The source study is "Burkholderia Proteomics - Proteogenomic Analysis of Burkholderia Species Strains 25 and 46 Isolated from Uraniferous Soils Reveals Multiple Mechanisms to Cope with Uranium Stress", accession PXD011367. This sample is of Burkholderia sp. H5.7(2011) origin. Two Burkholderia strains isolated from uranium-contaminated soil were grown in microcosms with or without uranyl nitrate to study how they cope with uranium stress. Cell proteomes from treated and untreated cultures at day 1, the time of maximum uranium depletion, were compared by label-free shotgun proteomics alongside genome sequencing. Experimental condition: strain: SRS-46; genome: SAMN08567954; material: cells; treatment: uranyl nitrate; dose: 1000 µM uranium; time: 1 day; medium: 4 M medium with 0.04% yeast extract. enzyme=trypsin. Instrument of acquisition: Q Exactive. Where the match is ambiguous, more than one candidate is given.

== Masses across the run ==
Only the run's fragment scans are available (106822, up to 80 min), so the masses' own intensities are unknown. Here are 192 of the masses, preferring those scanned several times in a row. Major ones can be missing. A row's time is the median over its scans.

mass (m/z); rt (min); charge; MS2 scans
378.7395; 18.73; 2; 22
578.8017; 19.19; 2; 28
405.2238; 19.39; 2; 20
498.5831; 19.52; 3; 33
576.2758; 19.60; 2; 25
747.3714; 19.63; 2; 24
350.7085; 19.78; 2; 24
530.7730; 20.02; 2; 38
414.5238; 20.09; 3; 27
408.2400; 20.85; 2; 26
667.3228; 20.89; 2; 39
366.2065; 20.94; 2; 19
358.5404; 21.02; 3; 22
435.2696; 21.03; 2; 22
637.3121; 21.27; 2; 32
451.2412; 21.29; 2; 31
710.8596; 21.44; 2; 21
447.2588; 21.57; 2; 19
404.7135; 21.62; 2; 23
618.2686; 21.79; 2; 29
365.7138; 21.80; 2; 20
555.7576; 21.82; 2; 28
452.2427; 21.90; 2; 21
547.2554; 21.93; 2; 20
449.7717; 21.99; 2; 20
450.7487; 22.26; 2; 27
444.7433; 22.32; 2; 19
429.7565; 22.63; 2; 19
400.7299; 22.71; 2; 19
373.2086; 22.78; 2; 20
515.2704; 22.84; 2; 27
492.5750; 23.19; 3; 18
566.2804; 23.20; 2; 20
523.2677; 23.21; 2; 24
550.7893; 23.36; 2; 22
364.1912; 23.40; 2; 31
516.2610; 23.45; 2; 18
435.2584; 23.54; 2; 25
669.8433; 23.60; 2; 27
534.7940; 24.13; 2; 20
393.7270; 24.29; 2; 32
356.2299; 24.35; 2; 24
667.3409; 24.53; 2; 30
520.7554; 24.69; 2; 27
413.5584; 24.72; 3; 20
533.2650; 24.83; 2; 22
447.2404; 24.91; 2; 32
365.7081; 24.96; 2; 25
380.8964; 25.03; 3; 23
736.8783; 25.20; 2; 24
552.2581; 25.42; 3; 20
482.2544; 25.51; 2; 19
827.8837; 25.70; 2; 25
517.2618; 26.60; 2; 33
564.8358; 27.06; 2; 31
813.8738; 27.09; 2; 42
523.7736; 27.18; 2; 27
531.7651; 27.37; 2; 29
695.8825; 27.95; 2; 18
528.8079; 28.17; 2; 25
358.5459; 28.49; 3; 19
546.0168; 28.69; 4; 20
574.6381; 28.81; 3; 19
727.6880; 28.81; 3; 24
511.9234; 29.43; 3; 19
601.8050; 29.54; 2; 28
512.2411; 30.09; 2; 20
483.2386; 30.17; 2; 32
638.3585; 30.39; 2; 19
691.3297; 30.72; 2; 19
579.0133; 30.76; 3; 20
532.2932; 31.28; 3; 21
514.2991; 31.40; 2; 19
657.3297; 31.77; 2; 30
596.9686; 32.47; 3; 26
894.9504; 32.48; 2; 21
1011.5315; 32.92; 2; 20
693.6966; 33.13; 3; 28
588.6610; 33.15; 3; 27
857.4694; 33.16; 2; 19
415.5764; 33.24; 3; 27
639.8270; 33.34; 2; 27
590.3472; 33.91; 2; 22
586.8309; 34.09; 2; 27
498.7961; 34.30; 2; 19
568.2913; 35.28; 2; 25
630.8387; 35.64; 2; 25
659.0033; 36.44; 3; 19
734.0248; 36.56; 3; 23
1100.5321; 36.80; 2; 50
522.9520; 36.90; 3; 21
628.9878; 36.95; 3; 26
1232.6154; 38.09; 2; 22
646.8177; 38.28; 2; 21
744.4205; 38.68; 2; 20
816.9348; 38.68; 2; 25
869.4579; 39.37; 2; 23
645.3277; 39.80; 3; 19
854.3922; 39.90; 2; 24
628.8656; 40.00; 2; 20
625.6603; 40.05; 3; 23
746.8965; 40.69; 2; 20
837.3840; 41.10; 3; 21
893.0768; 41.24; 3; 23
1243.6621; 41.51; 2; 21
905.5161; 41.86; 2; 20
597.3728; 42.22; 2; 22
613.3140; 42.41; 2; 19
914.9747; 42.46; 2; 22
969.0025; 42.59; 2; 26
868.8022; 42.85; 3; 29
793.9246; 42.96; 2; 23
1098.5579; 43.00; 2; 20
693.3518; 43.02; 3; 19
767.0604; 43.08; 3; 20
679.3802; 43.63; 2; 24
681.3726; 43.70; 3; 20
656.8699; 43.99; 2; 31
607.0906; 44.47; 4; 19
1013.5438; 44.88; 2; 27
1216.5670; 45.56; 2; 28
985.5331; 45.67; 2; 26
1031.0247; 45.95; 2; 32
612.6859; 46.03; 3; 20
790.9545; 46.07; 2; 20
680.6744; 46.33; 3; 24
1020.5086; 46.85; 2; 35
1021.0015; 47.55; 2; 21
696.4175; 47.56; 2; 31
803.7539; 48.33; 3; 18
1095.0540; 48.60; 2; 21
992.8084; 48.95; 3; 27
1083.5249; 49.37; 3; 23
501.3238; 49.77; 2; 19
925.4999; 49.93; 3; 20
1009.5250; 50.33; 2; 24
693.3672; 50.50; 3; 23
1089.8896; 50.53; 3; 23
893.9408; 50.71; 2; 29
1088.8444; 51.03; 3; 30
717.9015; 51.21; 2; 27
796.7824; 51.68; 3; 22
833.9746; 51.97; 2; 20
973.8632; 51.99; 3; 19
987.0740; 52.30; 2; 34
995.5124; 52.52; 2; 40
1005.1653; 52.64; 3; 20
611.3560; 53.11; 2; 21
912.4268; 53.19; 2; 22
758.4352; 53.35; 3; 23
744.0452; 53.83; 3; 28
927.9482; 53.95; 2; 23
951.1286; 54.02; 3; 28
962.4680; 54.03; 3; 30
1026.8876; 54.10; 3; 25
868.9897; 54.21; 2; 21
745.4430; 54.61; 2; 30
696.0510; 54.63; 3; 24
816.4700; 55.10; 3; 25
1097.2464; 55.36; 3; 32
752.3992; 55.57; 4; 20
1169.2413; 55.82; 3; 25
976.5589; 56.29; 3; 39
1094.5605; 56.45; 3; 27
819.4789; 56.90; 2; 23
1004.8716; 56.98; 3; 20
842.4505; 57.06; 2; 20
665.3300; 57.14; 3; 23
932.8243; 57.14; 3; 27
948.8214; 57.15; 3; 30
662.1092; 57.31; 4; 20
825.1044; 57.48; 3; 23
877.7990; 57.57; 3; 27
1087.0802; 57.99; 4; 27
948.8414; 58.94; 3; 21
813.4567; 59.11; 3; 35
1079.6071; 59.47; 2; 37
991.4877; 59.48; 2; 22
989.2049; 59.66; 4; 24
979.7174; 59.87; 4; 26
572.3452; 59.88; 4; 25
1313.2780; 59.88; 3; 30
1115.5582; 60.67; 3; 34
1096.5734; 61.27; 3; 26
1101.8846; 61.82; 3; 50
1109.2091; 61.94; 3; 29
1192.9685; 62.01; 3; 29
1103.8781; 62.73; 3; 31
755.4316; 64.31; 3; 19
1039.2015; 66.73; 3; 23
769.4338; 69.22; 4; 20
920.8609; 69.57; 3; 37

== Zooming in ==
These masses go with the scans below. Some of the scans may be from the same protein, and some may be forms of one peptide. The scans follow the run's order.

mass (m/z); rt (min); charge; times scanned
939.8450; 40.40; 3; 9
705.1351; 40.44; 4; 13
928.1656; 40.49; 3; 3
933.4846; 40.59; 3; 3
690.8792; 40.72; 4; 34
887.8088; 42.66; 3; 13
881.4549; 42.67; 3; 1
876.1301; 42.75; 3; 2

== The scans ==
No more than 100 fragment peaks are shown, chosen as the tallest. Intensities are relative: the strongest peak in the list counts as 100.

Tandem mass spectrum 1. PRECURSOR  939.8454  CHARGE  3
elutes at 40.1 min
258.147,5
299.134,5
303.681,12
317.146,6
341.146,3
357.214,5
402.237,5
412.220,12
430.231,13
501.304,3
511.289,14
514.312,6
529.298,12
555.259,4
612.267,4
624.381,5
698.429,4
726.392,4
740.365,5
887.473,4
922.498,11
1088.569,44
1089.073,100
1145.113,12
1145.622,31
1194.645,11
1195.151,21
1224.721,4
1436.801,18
Labelled peaks:
ion	m/z
internal-EK	258.147
b4-18	299.134
b4	317.146
internal-PD[+57.0215]A	341.146
internal-SGIV	357.214
a5	402.237
b5-18	412.220
b5	430.231
a6	501.304
b6-18	511.289
y5	514.312
b6	529.298
internal-PD[+57.0215]AAAE	612.267
b7-18	624.381
y7	698.429
y21^2+	1088.569
y21^2+ isotope	1089.073
y22^2+	1145.113
y22^2+ isotope	1145.622
y23^2+	1194.645
y23^2+ isotope	1195.151
y12	1224.721
y14	1436.801
Best candidate: TASGIVIPD[+57.0215]AAAEKPDQGEVLAIGPGKR
Certainty: very weak, 15%
Alternative assignments: TASGIVIPDAAAE[+57.0215]KPDQGEVLAIGPGKR - very weak, 15%; anything else - moderate, 70%
The doubt is over which residue is modified.

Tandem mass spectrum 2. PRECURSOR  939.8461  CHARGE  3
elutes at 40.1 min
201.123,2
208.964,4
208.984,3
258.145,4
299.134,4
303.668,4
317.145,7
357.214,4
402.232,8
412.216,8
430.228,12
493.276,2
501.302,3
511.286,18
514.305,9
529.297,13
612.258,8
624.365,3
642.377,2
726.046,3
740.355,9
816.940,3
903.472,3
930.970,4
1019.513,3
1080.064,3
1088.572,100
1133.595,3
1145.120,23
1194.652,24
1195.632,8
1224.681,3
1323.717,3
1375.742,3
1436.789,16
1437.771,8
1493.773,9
Labelled peaks:
ion	m/z
internal-EK	258.145
b4-18	299.134
b4	317.145
internal-SGIV	357.214
a5	402.232
b5-18	412.216
b5	430.228
a6	501.302
b6-18	511.286
y5	514.305
b6	529.297
internal-PD[+57.0215]AAAE	612.258
b7-18	624.365
b7	642.377
y21-17^2+	1080.064
y21^2+	1088.572
y22^2+	1145.120
y23^2+	1194.652
y14	1436.789
Best candidate: TASGIVIPD[+57.0215]AAAEKPDQGEVLAIGPGKR
Certainty: very weak, 15%
Alternative assignments: TASGIVIPDAAAE[+57.0215]KPDQGEVLAIGPGKR - very weak, 15%; anything else - moderate, 70%
The doubt is over which residue is modified.

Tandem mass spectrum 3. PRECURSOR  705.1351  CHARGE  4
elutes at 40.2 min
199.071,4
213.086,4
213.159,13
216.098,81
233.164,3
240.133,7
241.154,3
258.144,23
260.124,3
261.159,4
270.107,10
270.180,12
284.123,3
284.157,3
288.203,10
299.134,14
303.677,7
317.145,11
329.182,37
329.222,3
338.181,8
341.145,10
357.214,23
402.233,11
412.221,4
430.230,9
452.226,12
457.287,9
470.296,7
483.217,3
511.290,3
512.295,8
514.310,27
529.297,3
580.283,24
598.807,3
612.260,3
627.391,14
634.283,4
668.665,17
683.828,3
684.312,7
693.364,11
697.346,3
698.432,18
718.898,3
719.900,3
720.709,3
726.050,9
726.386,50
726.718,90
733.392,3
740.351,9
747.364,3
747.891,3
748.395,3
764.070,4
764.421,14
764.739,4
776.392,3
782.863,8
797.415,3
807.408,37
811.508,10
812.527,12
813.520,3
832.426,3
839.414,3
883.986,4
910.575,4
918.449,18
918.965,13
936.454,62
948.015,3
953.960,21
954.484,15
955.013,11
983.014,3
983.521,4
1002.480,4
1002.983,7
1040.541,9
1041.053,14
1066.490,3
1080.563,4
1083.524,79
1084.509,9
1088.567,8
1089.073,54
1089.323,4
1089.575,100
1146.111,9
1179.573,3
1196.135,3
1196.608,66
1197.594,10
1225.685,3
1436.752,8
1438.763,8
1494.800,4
Labelled peaks:
ion	m/z
b3	260.124
b4-18	299.134
b4	317.145
a5	402.233
b5-18	412.221
b5	430.230
y4	457.287
b6-18	511.290
y5	514.310
b6	529.297
y6	627.391
y7	698.432
y14^2+	718.898
y21^3+	726.050
b16^2+	797.415
y8	811.508
y9	910.575
b19^2+	954.484
y21^2+	1088.567
Best candidate: TASGIVIPDAAAE[+57.0215]KPDQGEVLAIGPGKR
Certainty: very weak, 25%
Alternative assignments: TASGIVIPD[+57.0215]AAAEKPDQGEVLAIGPGKR - very weak, 25%; TASGIVIPDAAAEK[+57.0215]PDQGEVLAIGPGKR - very weak, 15%; TASGIVIPDAAAEKPD[+57.0215]QGEVLAIGPGKR - very weak, 5%; anything else - very weak, 30%
The doubt is over which residue is modified.

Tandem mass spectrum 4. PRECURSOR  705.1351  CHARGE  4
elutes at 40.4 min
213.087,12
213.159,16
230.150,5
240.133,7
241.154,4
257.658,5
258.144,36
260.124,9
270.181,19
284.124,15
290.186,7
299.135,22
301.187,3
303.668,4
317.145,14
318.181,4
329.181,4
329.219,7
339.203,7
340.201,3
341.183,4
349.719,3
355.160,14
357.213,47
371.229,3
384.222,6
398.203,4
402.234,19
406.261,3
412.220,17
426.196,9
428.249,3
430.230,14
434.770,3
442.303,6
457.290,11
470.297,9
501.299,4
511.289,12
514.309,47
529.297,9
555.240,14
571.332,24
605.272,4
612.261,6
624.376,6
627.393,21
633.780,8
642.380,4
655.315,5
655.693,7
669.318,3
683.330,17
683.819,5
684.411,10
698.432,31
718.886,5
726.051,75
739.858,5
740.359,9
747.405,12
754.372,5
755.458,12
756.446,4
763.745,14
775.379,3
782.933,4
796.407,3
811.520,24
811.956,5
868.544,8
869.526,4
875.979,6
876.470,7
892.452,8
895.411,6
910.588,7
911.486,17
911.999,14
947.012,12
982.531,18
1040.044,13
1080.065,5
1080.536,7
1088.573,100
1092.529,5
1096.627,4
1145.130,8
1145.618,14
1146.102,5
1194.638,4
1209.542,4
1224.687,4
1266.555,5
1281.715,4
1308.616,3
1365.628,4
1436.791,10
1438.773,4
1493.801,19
Labelled peaks: none
Best candidate: no confident match

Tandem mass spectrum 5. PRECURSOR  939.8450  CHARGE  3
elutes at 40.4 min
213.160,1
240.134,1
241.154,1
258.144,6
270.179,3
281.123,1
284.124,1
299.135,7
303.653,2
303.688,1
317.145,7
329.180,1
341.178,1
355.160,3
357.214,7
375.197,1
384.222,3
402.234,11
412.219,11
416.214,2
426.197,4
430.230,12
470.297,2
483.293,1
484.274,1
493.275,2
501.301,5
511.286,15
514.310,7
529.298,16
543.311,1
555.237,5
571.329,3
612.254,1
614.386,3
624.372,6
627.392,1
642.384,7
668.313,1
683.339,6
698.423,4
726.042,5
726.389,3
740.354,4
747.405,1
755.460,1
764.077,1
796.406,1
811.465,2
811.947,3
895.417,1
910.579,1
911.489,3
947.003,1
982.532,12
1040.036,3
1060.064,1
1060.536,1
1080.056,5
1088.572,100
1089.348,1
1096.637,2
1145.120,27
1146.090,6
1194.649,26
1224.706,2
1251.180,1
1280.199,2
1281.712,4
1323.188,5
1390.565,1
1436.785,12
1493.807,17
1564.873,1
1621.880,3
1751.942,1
Labelled peaks:
ion	m/z
internal-IV	213.160
internal-EK-18	240.134
internal-EK	258.144
internal-GIV	270.179
internal-PDA	284.124
b4-18	299.135
b4	317.145
internal-AEK	329.180
internal-PDAA	355.160
internal-SGIV	357.214
a5	402.234
b5-18	412.219
internal-PDAAA	426.197
b5	430.230
a6	501.301
b6-18	511.286
y5	514.310
b6	529.298
internal-PDAAAE	555.237
a7	614.386
b7-18	624.372
y6	627.392
b7	642.384
y7	698.423
y14^2+	747.405
y15^2+	811.465
y9	910.579
y17^2+	911.489
y18^2+	947.003
y19^2+	982.532
y20^2+	1040.036
b21^2+	1060.536
y21-17^2+	1080.056
y21^2+	1088.572
y11	1096.637
y22^2+	1145.120
y23^2+	1194.649
y12	1224.706
y24^2+	1251.180
y14	1493.807
y15	1621.880
Best candidate: TASGIVIPDAAAEKPD[+57.0215]QGEVLAIGPGKR
Certainty: weak, 45%
Alternative assignments: TASGIVIPDAAAEKPDQGE[+57.0215]VLAIGPGKR - very weak, 20%; anything else - very weak, 35%
The doubt is over which residue is modified.

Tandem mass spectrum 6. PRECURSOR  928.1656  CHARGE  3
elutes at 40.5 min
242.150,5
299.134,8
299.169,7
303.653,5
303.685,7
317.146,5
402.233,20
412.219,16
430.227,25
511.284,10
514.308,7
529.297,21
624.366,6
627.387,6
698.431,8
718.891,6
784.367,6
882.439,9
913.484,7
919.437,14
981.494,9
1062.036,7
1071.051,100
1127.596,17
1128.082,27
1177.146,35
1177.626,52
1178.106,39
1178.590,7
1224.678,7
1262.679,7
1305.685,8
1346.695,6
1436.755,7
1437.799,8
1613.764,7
Labelled peaks:
ion	m/z
internal-AIG	242.150
b4-18	299.134
b4	317.146
a5	402.233
b5-18	412.219
b5	430.227
b6-18	511.284
y5	514.308
b6	529.297
b7-18	624.366
y6	627.387
y7	698.431
y14^2+	718.891
y21-18^2+	1062.036
y21^2+	1071.051
y22^2+	1127.596
y23^2+	1177.146
y24-18^2+	1224.678
y26^2+	1305.685
b14	1346.695
Best candidate: TASGIVIPDAAAEKPDQGEVLAIGPGKR + a sodium ion in place of a proton (+21.982 Da) (site open)
Certainty: weak, 40%
Alternative assignments: anything else - weak, 60%

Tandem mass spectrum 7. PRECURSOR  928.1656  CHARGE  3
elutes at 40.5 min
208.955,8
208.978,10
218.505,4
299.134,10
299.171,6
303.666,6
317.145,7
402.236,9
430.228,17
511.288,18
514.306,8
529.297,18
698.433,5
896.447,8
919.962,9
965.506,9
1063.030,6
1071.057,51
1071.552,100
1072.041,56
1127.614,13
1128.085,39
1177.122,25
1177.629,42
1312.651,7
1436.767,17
Labelled peaks:
ion	m/z
b4-18	299.134
b4	317.145
a5	402.236
b5	430.228
b6-18	511.288
y5	514.306
b6	529.297
y7	698.433
y21^2+	1071.057
b12-18	1071.552
y22^2+	1127.614
y23^2+	1177.122
y23^2+ isotope	1177.629
y14	1436.767
Best candidate: TASGIVIPDAAAEKPDQGEVLAIGPGKR with a sodium ion in place of a proton (+21.982 Da); the site is not settled
Certainty: weak, 40%
Alternative assignments: anything else - weak, 60%

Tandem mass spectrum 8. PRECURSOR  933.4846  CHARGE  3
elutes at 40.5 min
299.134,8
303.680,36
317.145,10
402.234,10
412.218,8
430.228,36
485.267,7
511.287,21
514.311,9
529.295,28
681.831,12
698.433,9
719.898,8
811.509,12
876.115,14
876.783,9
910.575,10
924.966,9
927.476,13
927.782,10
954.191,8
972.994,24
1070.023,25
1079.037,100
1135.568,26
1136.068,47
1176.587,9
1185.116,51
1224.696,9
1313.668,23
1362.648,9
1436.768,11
Labelled peaks:
ion	m/z
b4-18	299.134
b4	317.145
a5	402.234
b5-18	412.218
b5	430.228
b6-18	511.287
y5	514.311
b6	529.295
b14^2+	681.831
y7	698.433
y8	811.509
y26^3+	876.115
y9	910.575
precursor-18^3+	927.476
y19^2+	972.994
y21-18^2+	1070.023
y21^2+	1079.037
y22^2+	1135.568
y22^2+ isotope	1136.068
y23-17^2+	1176.587
y23^2+	1185.116
y12	1224.696
y26^2+	1313.668
b14	1362.648
y14	1436.768
Best candidate: TASGIVIPDAAAEKPDQGEVLAIGPGKR + a calcium ion in place of two protons (+37.947 Da) (site open)
Certainty: weak, 40%
Alternative assignments: anything else - weak, 60%

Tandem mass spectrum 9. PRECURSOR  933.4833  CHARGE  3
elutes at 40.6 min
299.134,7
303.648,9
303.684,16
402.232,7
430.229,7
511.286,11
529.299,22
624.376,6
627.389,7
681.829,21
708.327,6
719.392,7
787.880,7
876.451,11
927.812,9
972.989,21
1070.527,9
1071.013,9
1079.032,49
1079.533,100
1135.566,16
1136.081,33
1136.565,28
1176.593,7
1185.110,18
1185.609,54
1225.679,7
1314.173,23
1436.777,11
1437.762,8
Labelled peaks:
ion	m/z
b4-18	299.134
a5	402.232
b5	430.229
b6-18	511.286
b6	529.299
b7-18	624.376
y6	627.389
b14^2+	681.829
b16^2+	787.880
precursor-17^3+	927.812
y19^2+	972.989
y21-17^2+	1070.527
y21^2+	1079.032
y21^2+ isotope	1079.533
y22^2+	1135.566
y23-17^2+	1176.593
y23^2+	1185.110
y14	1436.777
Best candidate: TASGIVIPDAAAEKPDQGEVLAIGPGKR with a calcium ion in place of two protons (+37.947 Da); the site is not settled
Certainty: weak, 40%
Alternative assignments: anything else - weak, 60%

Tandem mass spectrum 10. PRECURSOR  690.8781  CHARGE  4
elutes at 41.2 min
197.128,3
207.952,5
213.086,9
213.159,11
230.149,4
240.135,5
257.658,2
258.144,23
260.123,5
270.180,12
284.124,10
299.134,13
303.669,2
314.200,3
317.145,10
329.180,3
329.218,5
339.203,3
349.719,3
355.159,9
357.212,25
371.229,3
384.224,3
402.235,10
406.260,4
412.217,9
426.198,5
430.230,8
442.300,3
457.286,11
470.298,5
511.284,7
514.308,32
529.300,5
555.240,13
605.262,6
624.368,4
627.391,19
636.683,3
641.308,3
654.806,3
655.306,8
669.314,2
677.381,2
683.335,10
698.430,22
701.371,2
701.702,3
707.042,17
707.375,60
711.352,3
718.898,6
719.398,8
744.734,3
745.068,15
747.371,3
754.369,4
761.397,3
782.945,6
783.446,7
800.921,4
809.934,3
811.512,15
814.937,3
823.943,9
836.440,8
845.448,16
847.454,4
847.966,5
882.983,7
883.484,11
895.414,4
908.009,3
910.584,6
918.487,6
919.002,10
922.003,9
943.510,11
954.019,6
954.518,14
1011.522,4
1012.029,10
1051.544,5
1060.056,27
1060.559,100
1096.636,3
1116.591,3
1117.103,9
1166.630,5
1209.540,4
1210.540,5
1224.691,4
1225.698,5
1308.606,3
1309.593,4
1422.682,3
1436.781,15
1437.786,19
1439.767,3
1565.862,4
Labelled peaks:
ion	m/z
internal-SGI-18	240.135
y5^2+	257.658
internal-SGI	258.144
b3	260.123
internal-GIV	270.180
internal-PDA	284.124
b4-18	299.134
y6^2+	314.200
b4	317.145
internal-AEK	329.180
internal-AIGP	339.203
y7^2+	349.719
internal-PDAA	355.159
internal-SGIV	357.212
a5	402.235
y8^2+	406.260
b5-18	412.217
internal-PDAAA	426.198
b5	430.230
y4	457.286
b6-18	511.284
y5	514.308
b6	529.300
internal-PDAAAE	555.240
b7-18	624.368
y6	627.391
y7	698.430
y21^3+	707.042
y14^2+	718.898
y14^2+ isotope	719.398
y22^3+	744.734
y15^2+	782.945
y15^2+ isotope	783.446
y8	811.512
b9-18	836.440
y16^2+	847.454
y17^2+	882.983
y17^2+ isotope	883.484
y9	910.584
y18^2+	918.487
y19^2+	954.019
y20^2+	1011.522
y21-17^2+	1051.544
y21^2+	1060.056
y11	1096.636
y22^2+	1116.591
y12	1224.691
y12 isotope	1225.698
y14	1436.781
y14 isotope	1437.786
Best candidate: TASGIVIPDAAAEKPDQGEVLAIGPGKR
Certainty: very strong, 99%

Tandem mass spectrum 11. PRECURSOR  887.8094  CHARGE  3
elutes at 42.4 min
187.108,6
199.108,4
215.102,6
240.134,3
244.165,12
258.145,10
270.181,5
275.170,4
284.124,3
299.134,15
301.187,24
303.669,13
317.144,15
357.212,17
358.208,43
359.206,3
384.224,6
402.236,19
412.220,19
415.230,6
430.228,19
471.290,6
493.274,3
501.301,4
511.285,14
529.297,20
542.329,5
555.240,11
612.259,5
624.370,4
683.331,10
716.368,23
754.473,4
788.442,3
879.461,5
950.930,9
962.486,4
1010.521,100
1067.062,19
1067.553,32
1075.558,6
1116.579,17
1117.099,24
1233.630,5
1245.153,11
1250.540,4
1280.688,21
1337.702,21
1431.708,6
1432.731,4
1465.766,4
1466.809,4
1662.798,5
Labelled peaks:
ion	m/z
y2-17	187.108
internal-EK-18	240.134
internal-EK	258.145
internal-GIV	270.181
internal-PDA	284.124
b4-18	299.134
y3	301.187
b4	317.144
internal-SGIV	357.212
y4	358.208
a5	402.236
b5-18	412.220
b5	430.228
y5	471.290
a6	501.301
b6-18	511.285
b6	529.297
y6	542.329
internal-PDAAAE	555.240
b7-18	624.370
y8	754.473
y20^2+	1010.521
y21^2+	1067.062
y22^2+	1116.579
y25^2+	1245.153
y26^2+	1280.688
y13	1337.702
Best candidate: TASGIVIPDAAAEKPDQGE[+57.0215]VLAIGPGK
Certainty: very weak, 15%
Alternative assignments: TASGIVIPDAAAEKPD[+57.0215]QGEVLAIGPGK - very weak, 10%; TASGIVIPDAAAE[+57.0215]KPDQGEVLAIGPGK - very weak, 5%; TASGIVIPD[+57.0215]AAAEKPDQGEVLAIGPGK - very weak, 5%; anything else - moderate, 65%
The doubt is over which residue is modified.

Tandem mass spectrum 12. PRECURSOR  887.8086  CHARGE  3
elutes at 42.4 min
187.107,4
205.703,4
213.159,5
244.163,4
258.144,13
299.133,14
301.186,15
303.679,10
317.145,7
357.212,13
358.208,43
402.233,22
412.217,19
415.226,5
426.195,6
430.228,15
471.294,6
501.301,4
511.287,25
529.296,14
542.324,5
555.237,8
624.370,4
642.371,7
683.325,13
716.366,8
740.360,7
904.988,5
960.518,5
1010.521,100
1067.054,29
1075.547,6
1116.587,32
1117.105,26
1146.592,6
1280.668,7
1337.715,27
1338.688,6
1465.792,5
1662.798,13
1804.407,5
Labelled peaks:
ion	m/z
y2-17	187.107
internal-IV	213.159
internal-EK	258.144
b4-18	299.133
y3	301.186
b4	317.145
internal-SGIV	357.212
y4	358.208
a5	402.233
b5-18	412.217
internal-PDAAA	426.195
b5	430.228
y5	471.294
a6	501.301
b6-18	511.287
b6	529.296
y6	542.324
internal-PDAAAE	555.237
b7-18	624.370
b7	642.371
y20^2+	1010.521
y21^2+	1067.054
y22^2+	1116.587
y26^2+	1280.668
y13	1337.715
y14	1465.792
Best candidate: TASGIVIPDAAAEKPDQGE[+57.0215]VLAIGPGK
Certainty: very weak, 20%
Alternative assignments: TASGIVIPDAAAEKPD[+57.0215]QGEVLAIGPGK - very weak, 15%; anything else - moderate, 65%
The doubt is over which residue is modified.

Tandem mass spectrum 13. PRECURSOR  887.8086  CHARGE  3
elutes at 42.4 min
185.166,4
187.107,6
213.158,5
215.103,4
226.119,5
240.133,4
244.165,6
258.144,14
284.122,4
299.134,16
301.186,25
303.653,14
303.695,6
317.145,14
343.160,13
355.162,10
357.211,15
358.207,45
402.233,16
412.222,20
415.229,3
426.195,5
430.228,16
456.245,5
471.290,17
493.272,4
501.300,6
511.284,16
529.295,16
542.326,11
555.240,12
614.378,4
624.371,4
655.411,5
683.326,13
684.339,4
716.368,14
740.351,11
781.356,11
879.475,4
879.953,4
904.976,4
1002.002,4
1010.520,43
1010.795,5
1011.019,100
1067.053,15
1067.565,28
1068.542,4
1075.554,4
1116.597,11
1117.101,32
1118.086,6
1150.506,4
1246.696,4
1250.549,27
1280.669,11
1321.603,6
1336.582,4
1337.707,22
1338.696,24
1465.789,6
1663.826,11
Labelled peaks:
ion	m/z
internal-IV-28	185.166
y2-17	187.107
internal-IV	213.158
internal-EK-18	240.133
internal-EK	258.144
internal-PDA	284.122
b4-18	299.134
y3	301.186
b4	317.145
internal-GE[+57.0215]V	343.160
internal-PDAA	355.162
internal-SGIV	357.211
y4	358.207
a5	402.233
b5-18	412.222
internal-PDAAA	426.195
b5	430.228
internal-GE[+57.0215]VL	456.245
y5	471.290
a6	501.300
b6-18	511.284
b6	529.295
y6	542.326
internal-PDAAAE	555.240
b7-18	624.371
y7	655.411
y20-17^2+	1002.002
y20^2+	1010.520
y20^2+ isotope	1011.019
y21^2+	1067.053
b12	1067.565
y22^2+	1116.597
y26^2+	1280.669
y13	1337.707
y14	1465.789
Best candidate: TASGIVIPDAAAEKPDQGE[+57.0215]VLAIGPGK
Certainty: very weak, 35%
Alternative assignments: TASGIVIPDAAAEKPD[+57.0215]QGEVLAIGPGK - very weak, 30%; anything else - very weak, 35%
The doubt is over which residue is modified.

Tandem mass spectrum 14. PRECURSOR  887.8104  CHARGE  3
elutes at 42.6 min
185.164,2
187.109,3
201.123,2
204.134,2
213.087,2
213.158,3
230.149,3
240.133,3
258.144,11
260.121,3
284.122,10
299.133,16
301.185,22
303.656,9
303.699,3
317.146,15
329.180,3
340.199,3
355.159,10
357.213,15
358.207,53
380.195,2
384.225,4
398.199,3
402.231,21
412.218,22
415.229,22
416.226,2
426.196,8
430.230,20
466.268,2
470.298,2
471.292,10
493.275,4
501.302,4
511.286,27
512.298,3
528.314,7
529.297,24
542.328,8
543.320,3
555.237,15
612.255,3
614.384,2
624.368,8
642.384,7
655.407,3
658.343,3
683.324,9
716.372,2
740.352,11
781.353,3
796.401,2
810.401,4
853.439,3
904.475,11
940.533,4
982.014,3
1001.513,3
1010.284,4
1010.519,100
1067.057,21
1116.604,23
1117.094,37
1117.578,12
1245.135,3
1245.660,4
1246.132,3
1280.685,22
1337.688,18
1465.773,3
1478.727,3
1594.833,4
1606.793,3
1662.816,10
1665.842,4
Labelled peaks:
ion	m/z
internal-IV-28	185.164
y2-17	187.109
y2	204.134
internal-PD	213.087
internal-IV	213.158
internal-EK-28	230.149
internal-EK-18	240.133
internal-EK	258.144
b3	260.121
internal-PDA	284.122
b4-18	299.133
y3	301.185
b4	317.146
internal-AEK	329.180
y4-18	340.199
internal-PDAA	355.159
internal-SGIV	357.213
y4	358.207
internal-KPD[+57.0215]	398.199
a5	402.231
b5-18	412.218
internal-PDAAA	426.196
b5	430.230
y5	471.292
a6	501.302
b6-18	511.286
b6	529.297
y6	542.328
internal-PDAAAE	555.237
a7	614.384
b7-18	624.368
b7	642.384
y7	655.407
y18^2+	904.475
y10	940.533
y20-18^2+	1001.513
y20^2+	1010.519
y21^2+	1067.057
y22^2+	1116.604
y26^2+	1280.685
y13	1337.688
y14	1465.773
y15	1594.833
Best candidate: TASGIVIPDAAAEKPD[+57.0215]QGEVLAIGPGK
Certainty: very weak, 25%
Alternative assignments: TASGIVIPDAAAEKPDQGE[+57.0215]VLAIGPGK - very weak, 20%; TASGIVIPDAAAE[+57.0215]KPDQGEVLAIGPGK - very weak, 15%; TASGIVIPDAAAEK[+57.0215]PDQGEVLAIGPGK - very weak, 10%; anything else - very weak, 30%
The doubt is over which residue is modified.

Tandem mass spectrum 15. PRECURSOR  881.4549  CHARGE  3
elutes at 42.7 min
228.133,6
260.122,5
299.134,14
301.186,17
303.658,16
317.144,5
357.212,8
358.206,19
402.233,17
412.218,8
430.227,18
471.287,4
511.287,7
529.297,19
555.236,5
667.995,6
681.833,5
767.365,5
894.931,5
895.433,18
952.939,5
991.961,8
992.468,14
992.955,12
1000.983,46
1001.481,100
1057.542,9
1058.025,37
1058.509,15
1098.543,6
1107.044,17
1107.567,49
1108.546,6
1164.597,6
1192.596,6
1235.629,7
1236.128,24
Labelled peaks:
ion	m/z
b3	260.122
b4-18	299.134
y3	301.186
b4	317.144
internal-SGIV	357.212
y4	358.206
a5	402.233
b5-18	412.218
b5	430.227
y5	471.287
b6-18	511.287
b6	529.297
b14^2+	681.833
y18^2+	894.931
y20-17^2+	992.468
y20^2+	1000.983
y20^2+ isotope	1001.481
y22-17^2+	1098.543
y22^2+	1107.044
y25^2+	1235.629
Best candidate: TASGIVIPDAAAEKPDQGEVLAIGPGK plus a potassium ion in place of a proton (+37.956 Da), site not determined
Certainty: weak, 40%
Alternative assignments: anything else - weak, 60%

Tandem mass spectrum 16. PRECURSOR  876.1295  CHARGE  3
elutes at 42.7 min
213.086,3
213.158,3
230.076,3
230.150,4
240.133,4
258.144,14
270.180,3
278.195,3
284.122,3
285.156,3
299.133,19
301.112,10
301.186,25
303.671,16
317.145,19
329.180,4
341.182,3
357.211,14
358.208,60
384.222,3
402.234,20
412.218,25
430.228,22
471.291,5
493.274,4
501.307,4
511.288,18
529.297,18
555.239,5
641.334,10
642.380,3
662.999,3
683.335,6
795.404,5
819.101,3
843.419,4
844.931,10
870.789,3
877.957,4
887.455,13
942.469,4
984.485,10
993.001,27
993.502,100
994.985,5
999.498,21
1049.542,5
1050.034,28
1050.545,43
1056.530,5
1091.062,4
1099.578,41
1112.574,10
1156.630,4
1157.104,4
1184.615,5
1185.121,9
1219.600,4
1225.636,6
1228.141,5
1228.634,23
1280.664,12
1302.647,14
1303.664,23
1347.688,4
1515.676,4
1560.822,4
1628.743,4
Labelled peaks:
ion	m/z
internal-SGI-18	240.133
internal-SGI	258.144
internal-GIV	270.180
internal-PDA	284.122
b4-18	299.133
y3	301.186
b4	317.145
internal-AEK	329.180
y4-17	341.182
internal-SGIV	357.211
y4	358.208
a5	402.234
b5-18	412.218
b5	430.228
y5	471.291
b6-18	511.288
b6	529.297
internal-PDAAAE	555.239
b7	642.380
y18-18^2+	877.957
y20-17^2+	984.485
y20^2+	993.001
y21^2+	1049.542
Best candidate: TASGIVIPDAAAEKPDQGEVLAIGPGK and a sodium ion in place of a proton (+21.982 Da), position not fixed by the fragments
Certainty: weak, 40%
Alternative assignments: anything else - weak, 60%

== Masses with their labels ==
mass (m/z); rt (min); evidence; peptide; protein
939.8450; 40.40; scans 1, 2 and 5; TASGIVIPDAAAEKPD[+57.0215]QGEVLAIGPGKR (only a guess); groES, if the peptide is right
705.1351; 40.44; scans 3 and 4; TASGIVIPDAAAE[+57.0215]KPDQGEVLAIGPGKR (only a guess); groES, if the peptide is right
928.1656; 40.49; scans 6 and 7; TASGIVIPDAAAEKPDQGEVLAIGPGKR with a sodium ion in place of a proton (+21.982 Da); the site is not settled (only a guess); groES, if the peptide is right
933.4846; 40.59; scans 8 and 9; TASGIVIPDAAAEKPDQGEVLAIGPGKR, carrying a calcium ion in place of two protons (+37.947 Da) at an undetermined site (only a guess); groES, if the peptide is right
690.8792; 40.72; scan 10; TASGIVIPDAAAEKPDQGEVLAIGPGKR; groES
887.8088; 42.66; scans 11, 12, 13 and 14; TASGIVIPDAAAEKPDQGE[+57.0215]VLAIGPGK (only a guess); groES, if the peptide is right
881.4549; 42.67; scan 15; TASGIVIPDAAAEKPDQGEVLAIGPGK + a potassium ion in place of a proton (+37.956 Da) (site open) (only a guess); groES, if the peptide is right
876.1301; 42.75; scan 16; TASGIVIPDAAAEKPDQGEVLAIGPGK with a sodium ion in place of a proton (+21.982 Da) (unlocalised) (only a guess); groES, if the peptide is right